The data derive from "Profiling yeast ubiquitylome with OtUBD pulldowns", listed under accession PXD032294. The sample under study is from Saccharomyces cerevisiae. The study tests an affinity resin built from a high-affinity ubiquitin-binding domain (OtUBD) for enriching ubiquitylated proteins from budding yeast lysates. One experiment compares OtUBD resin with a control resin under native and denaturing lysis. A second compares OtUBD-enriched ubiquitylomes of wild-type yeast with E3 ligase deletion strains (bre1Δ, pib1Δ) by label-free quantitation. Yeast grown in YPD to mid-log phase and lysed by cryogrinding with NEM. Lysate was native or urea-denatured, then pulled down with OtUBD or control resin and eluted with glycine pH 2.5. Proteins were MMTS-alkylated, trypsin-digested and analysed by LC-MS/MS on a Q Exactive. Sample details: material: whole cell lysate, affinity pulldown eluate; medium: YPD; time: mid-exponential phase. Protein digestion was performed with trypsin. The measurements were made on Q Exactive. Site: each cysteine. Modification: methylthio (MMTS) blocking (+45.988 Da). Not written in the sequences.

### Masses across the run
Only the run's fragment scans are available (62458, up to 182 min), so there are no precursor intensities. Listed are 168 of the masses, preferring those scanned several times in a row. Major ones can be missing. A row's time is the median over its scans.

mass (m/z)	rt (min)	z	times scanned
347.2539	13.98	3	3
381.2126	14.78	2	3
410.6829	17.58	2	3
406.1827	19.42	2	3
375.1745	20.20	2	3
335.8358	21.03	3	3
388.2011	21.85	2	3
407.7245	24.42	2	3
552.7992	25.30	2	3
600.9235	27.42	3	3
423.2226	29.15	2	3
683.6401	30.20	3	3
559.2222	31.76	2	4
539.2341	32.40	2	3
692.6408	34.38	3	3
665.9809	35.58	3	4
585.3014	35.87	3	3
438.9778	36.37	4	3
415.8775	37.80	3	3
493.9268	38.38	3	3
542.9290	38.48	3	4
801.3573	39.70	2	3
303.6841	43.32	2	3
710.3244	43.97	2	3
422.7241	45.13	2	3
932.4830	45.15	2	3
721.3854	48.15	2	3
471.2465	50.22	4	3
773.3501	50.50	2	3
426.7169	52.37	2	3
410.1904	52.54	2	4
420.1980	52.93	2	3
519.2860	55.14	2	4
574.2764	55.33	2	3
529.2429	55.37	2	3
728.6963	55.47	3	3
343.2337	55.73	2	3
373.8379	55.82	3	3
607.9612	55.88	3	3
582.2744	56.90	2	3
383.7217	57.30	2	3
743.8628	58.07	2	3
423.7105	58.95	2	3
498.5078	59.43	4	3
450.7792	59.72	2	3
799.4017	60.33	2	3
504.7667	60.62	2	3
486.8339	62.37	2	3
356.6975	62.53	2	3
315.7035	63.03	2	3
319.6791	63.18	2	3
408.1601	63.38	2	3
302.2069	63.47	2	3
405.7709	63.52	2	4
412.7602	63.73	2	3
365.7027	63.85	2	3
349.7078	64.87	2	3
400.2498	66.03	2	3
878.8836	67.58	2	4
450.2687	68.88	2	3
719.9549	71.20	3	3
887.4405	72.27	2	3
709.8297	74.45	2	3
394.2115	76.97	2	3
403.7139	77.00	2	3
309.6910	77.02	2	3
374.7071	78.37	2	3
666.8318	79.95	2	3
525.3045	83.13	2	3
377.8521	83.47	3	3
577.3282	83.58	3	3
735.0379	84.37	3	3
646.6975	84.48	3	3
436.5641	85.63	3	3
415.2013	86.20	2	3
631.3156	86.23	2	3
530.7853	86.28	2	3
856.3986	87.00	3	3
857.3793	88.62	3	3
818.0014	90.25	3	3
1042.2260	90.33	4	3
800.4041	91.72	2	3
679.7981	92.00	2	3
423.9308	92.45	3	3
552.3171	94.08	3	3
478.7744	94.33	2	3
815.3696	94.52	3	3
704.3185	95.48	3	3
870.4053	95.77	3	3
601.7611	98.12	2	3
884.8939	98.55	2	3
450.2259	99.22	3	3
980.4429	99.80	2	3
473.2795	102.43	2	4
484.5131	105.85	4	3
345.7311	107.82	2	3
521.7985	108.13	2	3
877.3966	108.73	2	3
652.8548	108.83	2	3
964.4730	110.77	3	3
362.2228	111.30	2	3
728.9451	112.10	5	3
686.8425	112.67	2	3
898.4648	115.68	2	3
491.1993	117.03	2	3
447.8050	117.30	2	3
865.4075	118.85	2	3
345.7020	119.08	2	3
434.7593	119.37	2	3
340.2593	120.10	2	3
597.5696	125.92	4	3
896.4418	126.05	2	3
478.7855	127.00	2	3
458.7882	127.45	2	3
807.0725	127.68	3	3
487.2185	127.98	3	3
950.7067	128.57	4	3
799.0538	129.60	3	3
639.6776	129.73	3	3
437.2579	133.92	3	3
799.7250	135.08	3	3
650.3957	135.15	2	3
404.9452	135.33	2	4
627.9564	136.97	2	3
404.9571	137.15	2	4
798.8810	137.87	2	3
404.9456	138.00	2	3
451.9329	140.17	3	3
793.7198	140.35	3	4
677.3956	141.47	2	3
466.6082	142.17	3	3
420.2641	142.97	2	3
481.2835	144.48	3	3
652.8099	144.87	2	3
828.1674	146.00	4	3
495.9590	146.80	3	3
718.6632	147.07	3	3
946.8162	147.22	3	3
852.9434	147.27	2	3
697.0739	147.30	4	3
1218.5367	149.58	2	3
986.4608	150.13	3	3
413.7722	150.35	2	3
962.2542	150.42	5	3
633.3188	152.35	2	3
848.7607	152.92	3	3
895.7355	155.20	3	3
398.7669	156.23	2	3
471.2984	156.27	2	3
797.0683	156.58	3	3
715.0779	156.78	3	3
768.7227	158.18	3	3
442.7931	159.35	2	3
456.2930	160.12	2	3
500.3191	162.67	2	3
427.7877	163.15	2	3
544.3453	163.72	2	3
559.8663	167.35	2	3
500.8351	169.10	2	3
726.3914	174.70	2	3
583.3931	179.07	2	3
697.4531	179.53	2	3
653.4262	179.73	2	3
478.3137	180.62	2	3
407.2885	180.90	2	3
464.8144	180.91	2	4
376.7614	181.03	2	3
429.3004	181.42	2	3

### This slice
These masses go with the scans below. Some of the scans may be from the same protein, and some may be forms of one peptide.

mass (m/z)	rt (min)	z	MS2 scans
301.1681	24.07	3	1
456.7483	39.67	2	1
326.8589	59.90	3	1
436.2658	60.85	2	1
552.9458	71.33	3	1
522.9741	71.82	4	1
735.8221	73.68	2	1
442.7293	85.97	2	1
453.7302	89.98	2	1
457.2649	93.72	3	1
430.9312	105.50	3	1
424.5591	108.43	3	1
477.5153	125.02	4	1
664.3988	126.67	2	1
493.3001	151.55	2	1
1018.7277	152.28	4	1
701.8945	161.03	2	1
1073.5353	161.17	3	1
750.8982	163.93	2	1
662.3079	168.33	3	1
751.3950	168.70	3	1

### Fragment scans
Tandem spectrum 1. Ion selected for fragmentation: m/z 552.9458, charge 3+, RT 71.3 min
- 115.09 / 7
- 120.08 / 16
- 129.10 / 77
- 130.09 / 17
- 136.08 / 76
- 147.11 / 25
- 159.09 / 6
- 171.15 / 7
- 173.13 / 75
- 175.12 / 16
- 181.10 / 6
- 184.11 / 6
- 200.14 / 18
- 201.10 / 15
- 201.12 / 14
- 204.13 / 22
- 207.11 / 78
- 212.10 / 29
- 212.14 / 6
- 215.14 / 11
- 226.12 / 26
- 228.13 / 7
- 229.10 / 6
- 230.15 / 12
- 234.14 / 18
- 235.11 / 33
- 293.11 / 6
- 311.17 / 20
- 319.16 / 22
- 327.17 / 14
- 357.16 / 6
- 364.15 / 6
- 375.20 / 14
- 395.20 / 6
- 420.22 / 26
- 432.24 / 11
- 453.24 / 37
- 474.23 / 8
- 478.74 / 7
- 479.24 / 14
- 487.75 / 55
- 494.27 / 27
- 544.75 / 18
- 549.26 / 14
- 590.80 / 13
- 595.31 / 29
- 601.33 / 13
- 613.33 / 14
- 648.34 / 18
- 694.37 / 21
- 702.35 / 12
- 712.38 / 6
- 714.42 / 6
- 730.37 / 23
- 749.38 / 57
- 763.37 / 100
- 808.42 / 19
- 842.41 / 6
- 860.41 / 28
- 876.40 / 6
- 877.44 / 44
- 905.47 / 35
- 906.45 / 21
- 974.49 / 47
Top candidate: AYELTSTKPGDVGYR (firm)
Peak assignments: imm Y = 136.08 | y1 = 175.12 | a2 = 207.11 | b2 = 235.11 | b3 = 364.15 | y4 = 494.27 | y11^2 = 590.80 | y7 = 763.37

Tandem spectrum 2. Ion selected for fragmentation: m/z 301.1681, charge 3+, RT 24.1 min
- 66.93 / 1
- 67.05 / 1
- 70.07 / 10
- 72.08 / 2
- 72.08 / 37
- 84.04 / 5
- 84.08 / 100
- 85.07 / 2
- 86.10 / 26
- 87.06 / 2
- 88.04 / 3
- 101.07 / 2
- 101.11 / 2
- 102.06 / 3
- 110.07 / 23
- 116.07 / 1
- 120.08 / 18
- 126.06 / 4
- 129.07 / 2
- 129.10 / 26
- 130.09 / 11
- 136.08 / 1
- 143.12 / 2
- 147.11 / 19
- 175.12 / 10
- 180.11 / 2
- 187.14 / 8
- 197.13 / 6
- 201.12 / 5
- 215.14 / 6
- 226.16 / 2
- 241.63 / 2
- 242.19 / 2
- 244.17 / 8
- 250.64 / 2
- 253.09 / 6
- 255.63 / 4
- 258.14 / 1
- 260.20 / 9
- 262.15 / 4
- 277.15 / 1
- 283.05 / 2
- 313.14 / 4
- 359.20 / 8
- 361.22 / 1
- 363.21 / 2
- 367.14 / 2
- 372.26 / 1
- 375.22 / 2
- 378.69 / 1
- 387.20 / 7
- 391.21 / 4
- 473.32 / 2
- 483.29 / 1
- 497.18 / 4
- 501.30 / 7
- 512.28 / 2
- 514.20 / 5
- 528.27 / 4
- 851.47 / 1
Top candidate: KFNHDIK (firm)
Peak assignments: imm K-NH3 = 84.08 | imm L/I = 86.10 | imm N = 87.06 | imm D = 88.04 | a1 = 101.11 | imm H = 110.07 | imm F = 120.08 | y1-H2O = 129.10 | y1-NH3 = 130.09 | y1 = 147.11 | y2-H2O = 242.19 | b4-NH3^2 = 255.63 | y2 = 260.20 | b5-NH3^2 = 313.14 | internal-NHD = 367.14 | y3 = 375.22 | y6-NH3^2 = 378.69 | y6^2 = 387.20 | y4 = 512.28 | internal-FNHD = 514.20

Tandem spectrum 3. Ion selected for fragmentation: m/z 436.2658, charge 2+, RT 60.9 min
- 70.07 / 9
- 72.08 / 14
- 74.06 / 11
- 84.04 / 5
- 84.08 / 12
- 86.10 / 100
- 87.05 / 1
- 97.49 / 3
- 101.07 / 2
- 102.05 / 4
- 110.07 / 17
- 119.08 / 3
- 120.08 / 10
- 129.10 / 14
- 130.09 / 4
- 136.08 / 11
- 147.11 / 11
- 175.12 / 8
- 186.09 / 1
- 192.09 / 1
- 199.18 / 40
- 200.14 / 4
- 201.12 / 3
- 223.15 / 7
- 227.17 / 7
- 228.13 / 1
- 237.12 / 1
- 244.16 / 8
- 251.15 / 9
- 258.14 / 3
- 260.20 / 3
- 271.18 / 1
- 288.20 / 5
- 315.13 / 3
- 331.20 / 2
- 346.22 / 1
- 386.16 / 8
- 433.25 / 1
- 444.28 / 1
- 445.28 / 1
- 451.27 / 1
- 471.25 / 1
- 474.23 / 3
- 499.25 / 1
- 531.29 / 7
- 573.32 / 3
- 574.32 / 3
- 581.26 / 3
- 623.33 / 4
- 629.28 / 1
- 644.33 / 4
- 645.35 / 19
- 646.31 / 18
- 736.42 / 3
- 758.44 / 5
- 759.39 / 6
Top candidate: LLAENAIK (firm)
Peak assignments: imm E-H2O = 84.04 | imm K-NH3 = 84.08 | imm L/I = 86.10 | imm N = 87.05 | imm E = 102.05 | y1-H2O = 129.10 | y1-NH3 = 130.09 | y1 = 147.11 | internal-NA = 186.09 | a2 = 199.18 | b2 = 227.17 | y2 = 260.20 | internal-AEN = 315.13 | internal-AENA = 386.16 | y4 = 445.28 | y5 = 574.32 | y6 = 645.35 | y7 = 758.44

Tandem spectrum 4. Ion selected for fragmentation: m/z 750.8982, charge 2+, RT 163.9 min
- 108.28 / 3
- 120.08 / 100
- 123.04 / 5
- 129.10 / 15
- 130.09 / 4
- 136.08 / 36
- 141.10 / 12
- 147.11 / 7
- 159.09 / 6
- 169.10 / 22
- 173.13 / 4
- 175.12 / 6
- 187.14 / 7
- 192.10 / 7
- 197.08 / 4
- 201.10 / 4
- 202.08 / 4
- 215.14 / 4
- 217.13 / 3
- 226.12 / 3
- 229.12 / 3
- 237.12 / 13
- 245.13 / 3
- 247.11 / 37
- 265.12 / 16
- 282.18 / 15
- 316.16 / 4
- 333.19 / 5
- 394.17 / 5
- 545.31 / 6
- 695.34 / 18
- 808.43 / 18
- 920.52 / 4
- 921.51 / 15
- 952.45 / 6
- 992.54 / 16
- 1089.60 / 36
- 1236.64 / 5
Top candidate: YTFPAIITNFWK (firm)
Peak assignments: imm F = 120.08 | y1-H2O = 129.10 | y1-NH3 = 130.09 | imm Y = 136.08 | internal-PA-CO = 141.10 | y1 = 147.11 | imm W = 159.09 | internal-PA = 169.10 | internal-IT-CO = 187.14 | internal-IT = 215.14 | internal-FP-CO = 217.13 | a2 = 237.12 | internal-FP = 245.13 | b2-H2O = 247.11 | b2 = 265.12 | internal-PAI = 282.18 | y2-NH3 = 316.16 | y2 = 333.19 | b3-H2O = 394.17 | y9^2 = 545.31 | y5 = 695.34 | y6 = 808.43 | y7 = 921.51 | y8 = 992.54 | y9 = 1089.60

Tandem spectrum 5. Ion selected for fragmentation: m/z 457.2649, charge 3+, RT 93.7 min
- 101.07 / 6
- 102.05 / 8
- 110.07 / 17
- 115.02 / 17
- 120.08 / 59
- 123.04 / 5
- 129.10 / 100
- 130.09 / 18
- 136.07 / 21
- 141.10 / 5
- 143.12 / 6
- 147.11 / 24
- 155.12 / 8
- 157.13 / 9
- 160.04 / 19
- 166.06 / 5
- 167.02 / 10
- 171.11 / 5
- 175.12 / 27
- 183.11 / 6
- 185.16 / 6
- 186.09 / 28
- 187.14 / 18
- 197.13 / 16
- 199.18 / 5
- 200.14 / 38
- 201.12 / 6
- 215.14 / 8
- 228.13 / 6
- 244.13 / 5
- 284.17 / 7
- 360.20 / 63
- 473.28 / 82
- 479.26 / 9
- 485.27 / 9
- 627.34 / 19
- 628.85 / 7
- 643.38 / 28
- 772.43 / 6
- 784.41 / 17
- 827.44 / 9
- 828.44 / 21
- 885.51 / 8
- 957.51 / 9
Top candidate: IDKQLEGILGQR (firm)
Peak assignments: imm Q = 101.07 | imm E = 102.05 | y1 = 175.12 | a2 = 201.12 | y3 = 360.20 | y4 = 473.28 | b4 = 485.27 | y11^2 = 628.85 | y6 = 643.38 | y7 = 772.43 | b7 = 784.41 | y8 = 885.51

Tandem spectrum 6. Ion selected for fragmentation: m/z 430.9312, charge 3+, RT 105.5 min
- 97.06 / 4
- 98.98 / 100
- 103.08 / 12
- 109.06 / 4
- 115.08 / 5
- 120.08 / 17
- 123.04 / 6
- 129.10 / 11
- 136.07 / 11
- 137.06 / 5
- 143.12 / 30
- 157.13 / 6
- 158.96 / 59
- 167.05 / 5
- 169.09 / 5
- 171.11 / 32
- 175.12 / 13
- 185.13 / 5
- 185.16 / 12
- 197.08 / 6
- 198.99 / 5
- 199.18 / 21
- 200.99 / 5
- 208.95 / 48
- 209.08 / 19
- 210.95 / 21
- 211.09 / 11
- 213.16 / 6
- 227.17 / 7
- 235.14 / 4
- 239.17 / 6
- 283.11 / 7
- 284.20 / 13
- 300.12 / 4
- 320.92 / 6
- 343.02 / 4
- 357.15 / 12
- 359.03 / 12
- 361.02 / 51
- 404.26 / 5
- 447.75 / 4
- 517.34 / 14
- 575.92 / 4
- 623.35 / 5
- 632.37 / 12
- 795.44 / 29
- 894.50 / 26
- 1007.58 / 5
Top candidate: VAIIVYDITKR (firm)
Peak assignments: imm Y = 136.07 | a2 = 143.12 | b2 = 171.11 | y1 = 175.12 | b3 = 284.20 | y3 = 404.26 | y7^2 = 447.75 | y4 = 517.34 | y5 = 632.37 | y6 = 795.44 | y7 = 894.50 | y8 = 1007.58

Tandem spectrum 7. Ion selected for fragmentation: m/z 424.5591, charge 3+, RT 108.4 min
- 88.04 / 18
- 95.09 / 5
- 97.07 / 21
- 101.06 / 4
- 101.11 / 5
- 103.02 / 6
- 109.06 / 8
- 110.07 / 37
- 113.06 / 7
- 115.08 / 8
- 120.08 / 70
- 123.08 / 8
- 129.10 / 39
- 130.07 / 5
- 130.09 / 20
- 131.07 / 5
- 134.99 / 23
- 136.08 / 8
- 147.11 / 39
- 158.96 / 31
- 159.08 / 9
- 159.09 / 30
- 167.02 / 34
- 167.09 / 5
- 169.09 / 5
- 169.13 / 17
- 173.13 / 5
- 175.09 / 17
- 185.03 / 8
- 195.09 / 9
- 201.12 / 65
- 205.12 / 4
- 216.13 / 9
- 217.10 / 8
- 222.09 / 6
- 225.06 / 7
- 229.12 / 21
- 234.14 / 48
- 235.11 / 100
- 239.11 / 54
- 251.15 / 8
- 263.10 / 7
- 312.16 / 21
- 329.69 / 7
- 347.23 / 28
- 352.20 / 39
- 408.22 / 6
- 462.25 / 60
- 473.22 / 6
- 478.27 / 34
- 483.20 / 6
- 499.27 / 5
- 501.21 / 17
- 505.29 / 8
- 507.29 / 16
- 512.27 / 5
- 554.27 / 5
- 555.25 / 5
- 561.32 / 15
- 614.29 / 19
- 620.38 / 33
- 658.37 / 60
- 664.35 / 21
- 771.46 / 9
Top candidate: DFTHLPVDLSK (firm)
Peak assignments: a1 = 88.04 | imm K = 101.11 | imm H = 110.07 | imm F = 120.08 | y1-H2O = 129.10 | y1-NH3 = 130.09 | y1 = 147.11 | internal-LS-CO = 173.13 | internal-LS = 201.12 | y2-H2O = 216.13 | internal-DL = 229.12 | y2 = 234.14 | a2 = 235.11 | internal-TH = 239.11 | internal-HL = 251.15 | b2 = 263.10 | internal-PVD = 312.16 | y6^2 = 329.69 | y3 = 347.23 | internal-THL = 352.20 | y4 = 462.25 | b4-H2O = 483.20 | internal-FTHL = 499.27 | b4 = 501.21 | y9^2 = 505.29 | internal-PVDLS = 512.27 | y5 = 561.32 | b5 = 614.29 | y6 = 658.37 | y7 = 771.46

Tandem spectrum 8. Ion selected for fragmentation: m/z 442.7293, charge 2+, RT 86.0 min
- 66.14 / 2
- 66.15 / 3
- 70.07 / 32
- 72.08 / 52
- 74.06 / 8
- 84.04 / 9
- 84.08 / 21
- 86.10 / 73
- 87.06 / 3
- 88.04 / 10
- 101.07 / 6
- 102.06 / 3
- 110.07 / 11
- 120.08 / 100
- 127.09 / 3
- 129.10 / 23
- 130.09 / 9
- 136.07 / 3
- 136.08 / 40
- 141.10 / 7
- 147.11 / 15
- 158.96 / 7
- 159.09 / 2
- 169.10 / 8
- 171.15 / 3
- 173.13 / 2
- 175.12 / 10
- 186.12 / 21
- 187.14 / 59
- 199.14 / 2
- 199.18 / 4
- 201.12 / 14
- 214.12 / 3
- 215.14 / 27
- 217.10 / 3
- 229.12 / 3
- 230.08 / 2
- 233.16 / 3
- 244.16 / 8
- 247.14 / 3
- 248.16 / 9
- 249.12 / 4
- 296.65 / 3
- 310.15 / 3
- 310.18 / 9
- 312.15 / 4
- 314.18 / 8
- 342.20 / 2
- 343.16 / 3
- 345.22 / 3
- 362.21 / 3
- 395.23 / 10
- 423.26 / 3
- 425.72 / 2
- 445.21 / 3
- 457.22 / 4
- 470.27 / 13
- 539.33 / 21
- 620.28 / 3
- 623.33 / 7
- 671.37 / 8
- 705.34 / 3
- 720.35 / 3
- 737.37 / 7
Top candidate: FNDLFTK (good)
Peak assignments: imm T = 74.06 | imm K-NH3 = 84.08 | imm L/I = 86.10 | imm N = 87.06 | imm D = 88.04 | imm F = 120.08 | y1-H2O = 129.10 | y1-NH3 = 130.09 | y1 = 147.11 | y2 = 248.16 | internal-NDL = 343.16 | internal-LFT = 362.21 | y3 = 395.23 | b5-NH3 = 620.28 | y5 = 623.33 | y6-NH3 = 720.35 | y6 = 737.37

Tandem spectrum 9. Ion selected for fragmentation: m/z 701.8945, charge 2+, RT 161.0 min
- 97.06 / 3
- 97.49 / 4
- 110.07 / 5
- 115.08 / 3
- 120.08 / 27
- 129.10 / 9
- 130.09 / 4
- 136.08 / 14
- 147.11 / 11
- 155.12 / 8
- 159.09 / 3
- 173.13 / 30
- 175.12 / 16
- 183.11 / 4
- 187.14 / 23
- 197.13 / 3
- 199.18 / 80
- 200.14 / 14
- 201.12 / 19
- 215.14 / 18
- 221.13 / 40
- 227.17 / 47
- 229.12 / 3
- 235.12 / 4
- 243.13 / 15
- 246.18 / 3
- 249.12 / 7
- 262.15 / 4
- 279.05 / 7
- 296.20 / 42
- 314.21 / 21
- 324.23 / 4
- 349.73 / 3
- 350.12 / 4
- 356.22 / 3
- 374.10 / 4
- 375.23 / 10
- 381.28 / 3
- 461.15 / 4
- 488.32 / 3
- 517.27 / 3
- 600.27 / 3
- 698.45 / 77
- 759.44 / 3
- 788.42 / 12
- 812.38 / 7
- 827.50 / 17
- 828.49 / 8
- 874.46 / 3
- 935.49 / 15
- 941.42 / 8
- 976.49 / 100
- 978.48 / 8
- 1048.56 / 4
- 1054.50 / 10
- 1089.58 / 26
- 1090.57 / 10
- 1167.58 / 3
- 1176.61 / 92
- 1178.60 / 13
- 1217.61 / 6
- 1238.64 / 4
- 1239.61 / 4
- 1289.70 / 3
Top candidate: LLSICEPLIISR (firm)
Peak assignments: internal-LS-CO = 173.13 | y1 = 175.12 | internal-LS-H2O = 183.11 | a2 = 199.18 | internal-LS = 201.12 | b2 = 227.17 | y2 = 262.15 | internal-CE = 279.05 | b3-H2O = 296.20 | b3 = 314.21 | internal-PLI = 324.23 | y6^2 = 349.73 | internal-SIC = 350.12 | y3 = 375.23 | y4 = 488.32 | y6 = 698.45 | y7 = 827.50 | y8 = 976.49 | y9 = 1089.58 | y10 = 1176.61 | y11 = 1289.70
Likely also present: ELILFSLADNIR (2+), giving b2 = 243.13 | b3 = 356.22 | y4 = 517.27 | y7 = 788.42 | y8 = 935.49

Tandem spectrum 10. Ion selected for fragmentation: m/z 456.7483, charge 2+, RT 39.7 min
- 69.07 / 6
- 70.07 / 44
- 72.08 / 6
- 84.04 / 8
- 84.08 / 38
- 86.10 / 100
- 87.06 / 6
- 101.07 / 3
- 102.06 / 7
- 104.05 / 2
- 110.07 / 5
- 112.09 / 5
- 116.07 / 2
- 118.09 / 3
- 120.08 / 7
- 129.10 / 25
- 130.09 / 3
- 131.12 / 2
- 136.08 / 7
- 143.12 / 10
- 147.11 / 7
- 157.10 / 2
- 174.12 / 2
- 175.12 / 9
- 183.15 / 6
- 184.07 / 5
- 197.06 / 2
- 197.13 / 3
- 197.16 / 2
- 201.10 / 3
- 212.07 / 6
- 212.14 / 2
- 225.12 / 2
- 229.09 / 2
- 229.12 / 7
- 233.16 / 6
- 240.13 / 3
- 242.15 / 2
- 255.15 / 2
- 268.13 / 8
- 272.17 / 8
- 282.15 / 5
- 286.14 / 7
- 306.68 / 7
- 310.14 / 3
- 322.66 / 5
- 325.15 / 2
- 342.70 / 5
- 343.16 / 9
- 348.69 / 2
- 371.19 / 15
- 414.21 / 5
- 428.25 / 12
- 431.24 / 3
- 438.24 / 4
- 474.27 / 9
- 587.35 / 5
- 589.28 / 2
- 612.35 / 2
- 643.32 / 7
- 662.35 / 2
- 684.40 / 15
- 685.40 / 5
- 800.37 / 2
Top candidate: NNPITTPR (good)
Peak assignments: imm P = 70.07 | imm L/I = 86.10 | a1 = 87.06 | imm R-NH3 = 112.09 | y1 = 175.12 | a2 = 201.10 | b2-NH3 = 212.07 | b2 = 229.09 | y2-NH3 = 255.15 | y2 = 272.17 | y6^2 = 342.70 | y4 = 474.27 | y5 = 587.35 | y6 = 684.40

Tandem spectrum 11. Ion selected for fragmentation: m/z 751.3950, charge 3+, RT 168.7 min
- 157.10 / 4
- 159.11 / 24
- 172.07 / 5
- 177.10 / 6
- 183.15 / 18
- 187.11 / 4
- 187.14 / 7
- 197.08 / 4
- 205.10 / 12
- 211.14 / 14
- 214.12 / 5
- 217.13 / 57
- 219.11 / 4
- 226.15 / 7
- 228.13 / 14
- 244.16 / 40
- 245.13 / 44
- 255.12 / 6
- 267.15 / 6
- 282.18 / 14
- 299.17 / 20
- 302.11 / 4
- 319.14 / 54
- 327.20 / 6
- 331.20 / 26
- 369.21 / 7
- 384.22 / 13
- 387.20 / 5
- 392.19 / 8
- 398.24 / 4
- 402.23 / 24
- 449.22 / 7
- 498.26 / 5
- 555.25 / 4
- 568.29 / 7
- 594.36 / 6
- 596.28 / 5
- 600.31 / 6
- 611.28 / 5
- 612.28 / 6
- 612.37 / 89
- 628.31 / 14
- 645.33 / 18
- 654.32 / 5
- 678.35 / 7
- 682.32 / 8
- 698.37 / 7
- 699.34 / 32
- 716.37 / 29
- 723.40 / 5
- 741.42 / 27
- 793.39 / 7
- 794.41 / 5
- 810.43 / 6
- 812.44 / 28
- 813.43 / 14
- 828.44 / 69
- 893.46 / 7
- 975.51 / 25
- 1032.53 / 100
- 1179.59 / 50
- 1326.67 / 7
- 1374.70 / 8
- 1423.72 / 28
Top candidate: NGFVNLALPFFGFSEPIASPK (firm)
Peak assignments: y3-H2O^2 = 157.10 | b2 = 172.07 | internal-GF-CO = 177.10 | internal-LP-CO = 183.15 | internal-GF = 205.10 | internal-LP = 211.14 | internal-VN = 214.12 | internal-PF-CO = 217.13 | y2-H2O = 226.15 | internal-NL = 228.13 | y2 = 244.16 | internal-PF = 245.13 | internal-ALP = 282.18 | internal-NLA = 299.17 | b3-NH3 = 302.11 | b3 = 319.14 | internal-VNL = 327.20 | y3 = 331.20 | internal-PIAS = 369.21 | y4-H2O = 384.22 | internal-PFF = 392.19 | internal-VNLA = 398.24 | y4 = 402.23 | internal-PFFG = 449.22 | y6-H2O = 594.36 | y6 = 612.37 | b6-NH3 = 628.31 | b6 = 645.33 | b7-NH3 = 699.34 | b7 = 716.37 | y7-H2O = 723.40 | y7 = 741.42 | y8-H2O = 810.43 | y8 = 828.44 | y9 = 975.51 | y10 = 1032.53 | y11 = 1179.59 | y12 = 1326.67 | y13 = 1423.72

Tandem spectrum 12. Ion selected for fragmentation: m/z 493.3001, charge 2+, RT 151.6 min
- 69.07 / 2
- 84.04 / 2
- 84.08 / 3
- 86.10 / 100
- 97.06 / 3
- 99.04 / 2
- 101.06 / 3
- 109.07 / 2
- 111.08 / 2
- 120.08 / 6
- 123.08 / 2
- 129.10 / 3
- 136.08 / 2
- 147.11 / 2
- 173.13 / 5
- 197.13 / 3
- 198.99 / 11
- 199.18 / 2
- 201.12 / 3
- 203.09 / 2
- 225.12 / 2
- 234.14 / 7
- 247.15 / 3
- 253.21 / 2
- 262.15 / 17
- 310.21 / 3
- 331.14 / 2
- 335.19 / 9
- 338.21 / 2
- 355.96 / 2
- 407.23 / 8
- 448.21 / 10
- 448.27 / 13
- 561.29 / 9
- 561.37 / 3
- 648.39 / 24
Top candidate: (-17.03)-QLISILTSK (firm)
Peak assignments: a1 = 84.04 | imm K-NH3 = 84.08 | imm L/I = 86.10 | y1-H2O = 129.10 | y1 = 147.11 | internal-IS-CO = 173.13 | a2 = 197.13 | internal-IS = 201.12 | b2 = 225.12 | y2 = 234.14 | a3 = 310.21 | y3 = 335.19 | b3 = 338.21 | b4-H2O = 407.23 | y4 = 448.27 | y6 = 648.39

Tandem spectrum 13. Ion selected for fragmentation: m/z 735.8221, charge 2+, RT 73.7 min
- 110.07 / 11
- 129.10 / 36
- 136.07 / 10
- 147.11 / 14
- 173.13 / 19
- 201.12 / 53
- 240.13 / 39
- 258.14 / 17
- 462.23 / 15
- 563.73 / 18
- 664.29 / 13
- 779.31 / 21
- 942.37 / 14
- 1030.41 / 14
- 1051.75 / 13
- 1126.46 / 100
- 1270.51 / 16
Top candidate: LSGSPSYDSDWEK (firm)
Peak assignments: y1-H2O = 129.10 | imm Y = 136.07 | y1 = 147.11 | a2 = 173.13 | b2 = 201.12 | b3-H2O = 240.13 | b3 = 258.14 | y3 = 462.23 | y9^2 = 563.73 | y5 = 664.29 | y6 = 779.31 | y7 = 942.37 | y9 = 1126.46 | y11 = 1270.51

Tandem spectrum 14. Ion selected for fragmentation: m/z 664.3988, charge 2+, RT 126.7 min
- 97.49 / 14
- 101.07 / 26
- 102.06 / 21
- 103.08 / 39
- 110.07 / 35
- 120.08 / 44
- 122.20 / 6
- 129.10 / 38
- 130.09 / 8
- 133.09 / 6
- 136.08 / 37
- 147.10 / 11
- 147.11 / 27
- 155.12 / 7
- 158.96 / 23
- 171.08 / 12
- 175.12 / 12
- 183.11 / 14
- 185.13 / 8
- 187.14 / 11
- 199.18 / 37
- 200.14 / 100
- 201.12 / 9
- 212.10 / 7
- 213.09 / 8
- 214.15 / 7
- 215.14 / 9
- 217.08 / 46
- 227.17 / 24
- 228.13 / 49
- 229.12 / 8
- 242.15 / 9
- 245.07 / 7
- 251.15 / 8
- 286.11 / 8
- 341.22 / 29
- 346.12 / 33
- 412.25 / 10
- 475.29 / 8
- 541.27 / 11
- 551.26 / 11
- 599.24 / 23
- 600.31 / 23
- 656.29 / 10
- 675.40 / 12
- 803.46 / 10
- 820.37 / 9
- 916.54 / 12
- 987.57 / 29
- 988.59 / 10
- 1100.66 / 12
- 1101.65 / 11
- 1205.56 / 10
Top candidate: NILALQSISLQK (firm)
Peak assignments: imm Q = 101.07 | y1-H2O = 129.10 | y1-NH3 = 130.09 | y1 = 147.11 | a2 = 200.14 | b2 = 228.13 | b3 = 341.22 | b4 = 412.25 | y4 = 475.29 | y6 = 675.40 | y7 = 803.46 | y8 = 916.54 | y9 = 987.57 | y10 = 1100.66

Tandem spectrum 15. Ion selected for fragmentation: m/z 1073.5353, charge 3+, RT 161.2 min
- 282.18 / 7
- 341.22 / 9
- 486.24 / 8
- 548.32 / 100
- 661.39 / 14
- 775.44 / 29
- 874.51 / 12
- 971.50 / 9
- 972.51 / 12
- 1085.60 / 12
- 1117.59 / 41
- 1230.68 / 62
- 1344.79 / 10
Top candidate: LINDGGSDDSESSLATAQNILNEVNLPLYR (tentative)
Peak assignments: b3 = 341.22 | y4 = 548.32 | y5 = 661.39 | y6 = 775.44 | y7 = 874.51 | y9 = 1117.59 | y10 = 1230.68

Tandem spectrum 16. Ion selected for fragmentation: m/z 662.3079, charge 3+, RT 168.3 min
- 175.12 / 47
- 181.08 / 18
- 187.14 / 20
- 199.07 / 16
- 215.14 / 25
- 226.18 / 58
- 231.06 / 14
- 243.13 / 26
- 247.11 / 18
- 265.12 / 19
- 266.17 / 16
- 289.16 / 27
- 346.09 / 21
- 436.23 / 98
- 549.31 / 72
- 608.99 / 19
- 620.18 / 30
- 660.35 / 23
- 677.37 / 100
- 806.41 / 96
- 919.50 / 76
Top candidate: EYDDDVSEILEQLFNR (good)
Peak assignments: y1 = 175.12 | internal-EI-CO = 215.14 | internal-DD = 231.06 | internal-EI = 243.13 | a2 = 265.12 | y2 = 289.16 | internal-DDD = 346.09 | y3 = 436.23 | y4 = 549.31 | b5-H2O = 620.18 | y5-NH3 = 660.35 | y5 = 677.37 | y6 = 806.41 | y7 = 919.50

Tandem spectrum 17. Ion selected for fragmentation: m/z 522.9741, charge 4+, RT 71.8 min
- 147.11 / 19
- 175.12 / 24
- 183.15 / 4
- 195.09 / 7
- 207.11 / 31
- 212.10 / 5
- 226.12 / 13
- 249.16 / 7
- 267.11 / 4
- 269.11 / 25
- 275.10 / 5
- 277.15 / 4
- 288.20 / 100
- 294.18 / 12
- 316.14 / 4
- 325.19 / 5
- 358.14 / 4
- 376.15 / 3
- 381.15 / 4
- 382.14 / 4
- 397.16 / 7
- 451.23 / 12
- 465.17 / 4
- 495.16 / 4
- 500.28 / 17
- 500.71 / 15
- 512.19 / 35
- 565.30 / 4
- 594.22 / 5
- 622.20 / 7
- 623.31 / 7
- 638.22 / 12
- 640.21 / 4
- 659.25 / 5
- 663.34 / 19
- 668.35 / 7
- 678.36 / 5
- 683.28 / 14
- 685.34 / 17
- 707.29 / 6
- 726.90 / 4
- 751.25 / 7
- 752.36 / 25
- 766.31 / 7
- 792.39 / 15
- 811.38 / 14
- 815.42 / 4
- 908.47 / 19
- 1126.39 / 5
Top candidate: MHQDFQEDEHEYPDIR (firm)
Peak assignments: y1 = 175.12 | internal-EH = 267.11 | b2 = 269.11 | y2 = 288.20 | internal-YPD = 376.15 | internal-HQD = 381.15 | b3 = 397.16 | b4-NH3 = 495.16 | y4 = 500.28 | b4 = 512.19 | b5 = 659.25 | y5 = 663.34 | y11-NH3^2 = 707.29 | y6 = 792.39

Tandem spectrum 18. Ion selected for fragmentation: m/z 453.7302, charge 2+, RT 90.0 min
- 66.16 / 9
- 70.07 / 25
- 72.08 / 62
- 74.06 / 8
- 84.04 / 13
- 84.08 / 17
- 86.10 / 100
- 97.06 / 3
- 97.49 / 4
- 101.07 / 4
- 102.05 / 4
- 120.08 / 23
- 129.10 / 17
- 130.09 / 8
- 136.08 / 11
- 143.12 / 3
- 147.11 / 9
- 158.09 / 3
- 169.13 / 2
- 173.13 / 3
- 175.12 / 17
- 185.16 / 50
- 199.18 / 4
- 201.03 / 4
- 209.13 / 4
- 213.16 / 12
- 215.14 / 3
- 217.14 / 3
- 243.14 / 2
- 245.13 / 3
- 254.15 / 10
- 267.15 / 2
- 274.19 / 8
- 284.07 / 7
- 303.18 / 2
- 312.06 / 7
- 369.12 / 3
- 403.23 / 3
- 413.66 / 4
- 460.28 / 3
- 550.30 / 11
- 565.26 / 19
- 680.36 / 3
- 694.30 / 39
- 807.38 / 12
Top candidate: VLECLQR (firm)
Peak assignments: imm V = 72.08 | imm E-H2O = 84.04 | imm L/I = 86.10 | imm Q = 101.07 | imm E = 102.05 | y1-NH3 = 158.09 | y1 = 175.12 | a2 = 185.16 | b2 = 213.16 | internal-LE-CO = 215.14 | internal-LE = 243.14 | y2 = 303.18 | y4 = 565.26 | y5 = 694.30 | y6 = 807.38

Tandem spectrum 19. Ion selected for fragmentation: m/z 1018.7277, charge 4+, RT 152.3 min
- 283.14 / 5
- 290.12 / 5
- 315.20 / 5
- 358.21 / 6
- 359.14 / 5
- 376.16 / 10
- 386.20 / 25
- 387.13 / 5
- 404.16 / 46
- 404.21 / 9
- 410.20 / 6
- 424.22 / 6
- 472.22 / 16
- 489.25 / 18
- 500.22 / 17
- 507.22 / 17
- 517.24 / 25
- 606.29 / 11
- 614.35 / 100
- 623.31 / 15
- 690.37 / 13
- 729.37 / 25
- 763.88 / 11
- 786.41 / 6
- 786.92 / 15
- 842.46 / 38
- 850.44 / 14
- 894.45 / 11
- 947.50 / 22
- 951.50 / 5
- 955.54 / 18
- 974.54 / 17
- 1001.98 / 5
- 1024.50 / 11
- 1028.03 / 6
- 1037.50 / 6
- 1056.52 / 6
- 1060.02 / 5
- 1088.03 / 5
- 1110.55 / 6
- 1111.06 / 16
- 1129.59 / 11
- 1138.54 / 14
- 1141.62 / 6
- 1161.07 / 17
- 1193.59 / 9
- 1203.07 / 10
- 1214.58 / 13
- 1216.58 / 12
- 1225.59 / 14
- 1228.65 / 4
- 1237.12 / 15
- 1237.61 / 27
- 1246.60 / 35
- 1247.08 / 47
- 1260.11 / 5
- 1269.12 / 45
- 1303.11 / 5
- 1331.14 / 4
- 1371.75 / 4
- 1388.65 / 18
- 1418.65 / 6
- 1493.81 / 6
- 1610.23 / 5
Top candidate: SGPPANVASSDTNVDEVFFNRHDEEESWILDPIQEK (good)
Peak assignments: internal-PAN = 283.14 | y3-H2O = 386.20 | y3 = 404.21 | b5 = 410.20 | b6-NH3 = 507.22 | b7-NH3 = 606.29 | y5 = 614.35 | b7 = 623.31 | y6 = 729.37 | y7 = 842.46 | y8 = 955.54 | y9 = 1141.62 | y19^2 = 1216.58 | y10 = 1228.65

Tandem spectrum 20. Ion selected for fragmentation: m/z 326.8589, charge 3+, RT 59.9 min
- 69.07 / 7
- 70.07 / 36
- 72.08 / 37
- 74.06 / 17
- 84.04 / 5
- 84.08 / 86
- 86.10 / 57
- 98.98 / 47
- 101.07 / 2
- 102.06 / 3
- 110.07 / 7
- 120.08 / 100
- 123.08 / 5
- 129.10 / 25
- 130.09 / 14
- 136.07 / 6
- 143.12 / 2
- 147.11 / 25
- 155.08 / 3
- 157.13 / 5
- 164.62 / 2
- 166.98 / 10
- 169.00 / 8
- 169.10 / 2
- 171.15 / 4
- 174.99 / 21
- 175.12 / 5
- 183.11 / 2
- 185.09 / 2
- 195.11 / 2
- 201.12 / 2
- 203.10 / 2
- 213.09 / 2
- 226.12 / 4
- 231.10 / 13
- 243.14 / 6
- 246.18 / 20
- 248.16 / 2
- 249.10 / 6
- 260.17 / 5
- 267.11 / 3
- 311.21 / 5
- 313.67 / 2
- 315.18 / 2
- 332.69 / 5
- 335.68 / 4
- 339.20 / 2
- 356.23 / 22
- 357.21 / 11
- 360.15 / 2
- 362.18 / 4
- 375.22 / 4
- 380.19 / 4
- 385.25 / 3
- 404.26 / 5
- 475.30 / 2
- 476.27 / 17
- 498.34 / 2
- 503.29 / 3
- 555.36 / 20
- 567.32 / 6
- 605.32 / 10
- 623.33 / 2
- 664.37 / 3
Top candidate: KGGIFTEVK (firm)
Peak assignments: imm V = 72.08 | y1^2 = 74.06 | imm E-H2O = 84.04 | imm K-NH3 = 84.08 | imm L/I = 86.10 | imm E = 102.06 | imm F = 120.08 | y1-H2O = 129.10 | y1-NH3 = 130.09 | y1 = 147.11 | b2-NH3 = 169.10 | internal-TE-CO = 203.10 | internal-TE-H2O = 213.09 | b3-NH3 = 226.12 | internal-TE = 231.10 | b3 = 243.14 | y2 = 246.18 | b4-NH3 = 339.20 | b4 = 356.23 | y3-H2O = 357.21 | y3 = 375.22 | a5 = 475.30 | y4 = 476.27 | b5 = 503.29 | y5-H2O = 605.32 | y5 = 623.33

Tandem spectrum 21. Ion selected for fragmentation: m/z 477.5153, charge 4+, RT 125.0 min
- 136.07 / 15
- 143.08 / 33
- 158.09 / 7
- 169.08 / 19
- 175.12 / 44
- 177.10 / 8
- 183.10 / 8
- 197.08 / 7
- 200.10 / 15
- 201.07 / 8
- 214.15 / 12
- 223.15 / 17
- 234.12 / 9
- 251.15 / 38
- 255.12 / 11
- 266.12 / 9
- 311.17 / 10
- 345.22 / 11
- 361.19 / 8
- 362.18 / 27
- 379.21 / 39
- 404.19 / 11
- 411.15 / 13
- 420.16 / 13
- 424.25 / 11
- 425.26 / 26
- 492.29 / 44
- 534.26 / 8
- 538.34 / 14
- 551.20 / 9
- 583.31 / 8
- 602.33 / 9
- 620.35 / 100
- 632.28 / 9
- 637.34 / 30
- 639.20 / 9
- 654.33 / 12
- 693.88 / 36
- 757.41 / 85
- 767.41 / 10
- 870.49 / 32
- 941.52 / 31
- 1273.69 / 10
Top candidate: AAQLHLGFQALHQFAVR (firm)
Peak assignments: b2 = 143.08 | y1-NH3 = 158.09 | y1 = 175.12 | internal-AQ = 200.10 | internal-LH-CO = 223.15 | internal-LH = 251.15 | internal-HQ = 266.12 | y3 = 345.22 | y6^2 = 379.21 | internal-GFQA = 404.19 | y4 = 492.29 | y5 = 620.35 | y11^2 = 637.34 | y12^2 = 693.88 | y6 = 757.41 | y7 = 870.49 | y8 = 941.52

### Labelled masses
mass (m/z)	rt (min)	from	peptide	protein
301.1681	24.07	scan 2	KFNHDIK	UBA1
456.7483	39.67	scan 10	NNPITTPR	NUD1
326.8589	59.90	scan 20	KGGIFTEVK	UBA1
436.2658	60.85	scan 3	LLAENAIK	ADE2
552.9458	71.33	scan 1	AYELTSTKPGDVGYR	NUD1
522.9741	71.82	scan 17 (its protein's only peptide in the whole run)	MHQDFQEDEHEYPDIR	STE14 (rests on one peptide)
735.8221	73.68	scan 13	LSGSPSYDSDWEK	NUD1
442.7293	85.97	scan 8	FNDLFTK	NUD1
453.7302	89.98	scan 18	VLECLQR	VPS35
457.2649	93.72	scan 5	IDKQLEGILGQR	GOS1
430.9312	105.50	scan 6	VAIIVYDITKR	YPT6
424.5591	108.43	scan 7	DFTHLPVDLSK	NUD1
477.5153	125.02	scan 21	AAQLHLGFQALHQFAVR	UBA1
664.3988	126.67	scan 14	NILALQSISLQK	VPS35
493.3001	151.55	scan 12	(-17.03)-QLISILTSK	NUD1
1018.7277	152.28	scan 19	SGPPANVASSDTNVDEVFFNRHDEEESWILDPIQEK	VPS35
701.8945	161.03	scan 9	LLSICEPLIISR	VPS35
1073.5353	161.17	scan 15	LINDGGSDDSESSLATAQNILNEVNLPLYR (uncertain)	GDB1, if the peptide is right
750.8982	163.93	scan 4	YTFPAIITNFWK	VPS35
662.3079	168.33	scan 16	EYDDDVSEILEQLFNR	GDB1
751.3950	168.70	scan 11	NGFVNLALPFFGFSEPIASPK	UBA1

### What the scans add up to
- Scans 1, 7, 8, 10, 12 and 13: 6 peptides of Protein NUD1 (NUD1, P32336). These scans cover residues 358-372, 395-401, 457-478, 754-764 and 801-808 of its 851 residues.
- Scans 2, 11, 20 and 21: 4 peptides of Ubiquitin-activating enzyme E1 1 (UBA1, P22515). These scans cover residues 251-259, 289-305, 683-689 and 896-916 of its 1024 residues.
- Scans 4, 9, 14, 18 and 19: 5 peptides of Vacuolar protein sorting-associated protein 35 (VPS35, P34110). These scans cover residues 428-439, 486-533, 582-593 and 769-775 of its 944 residues.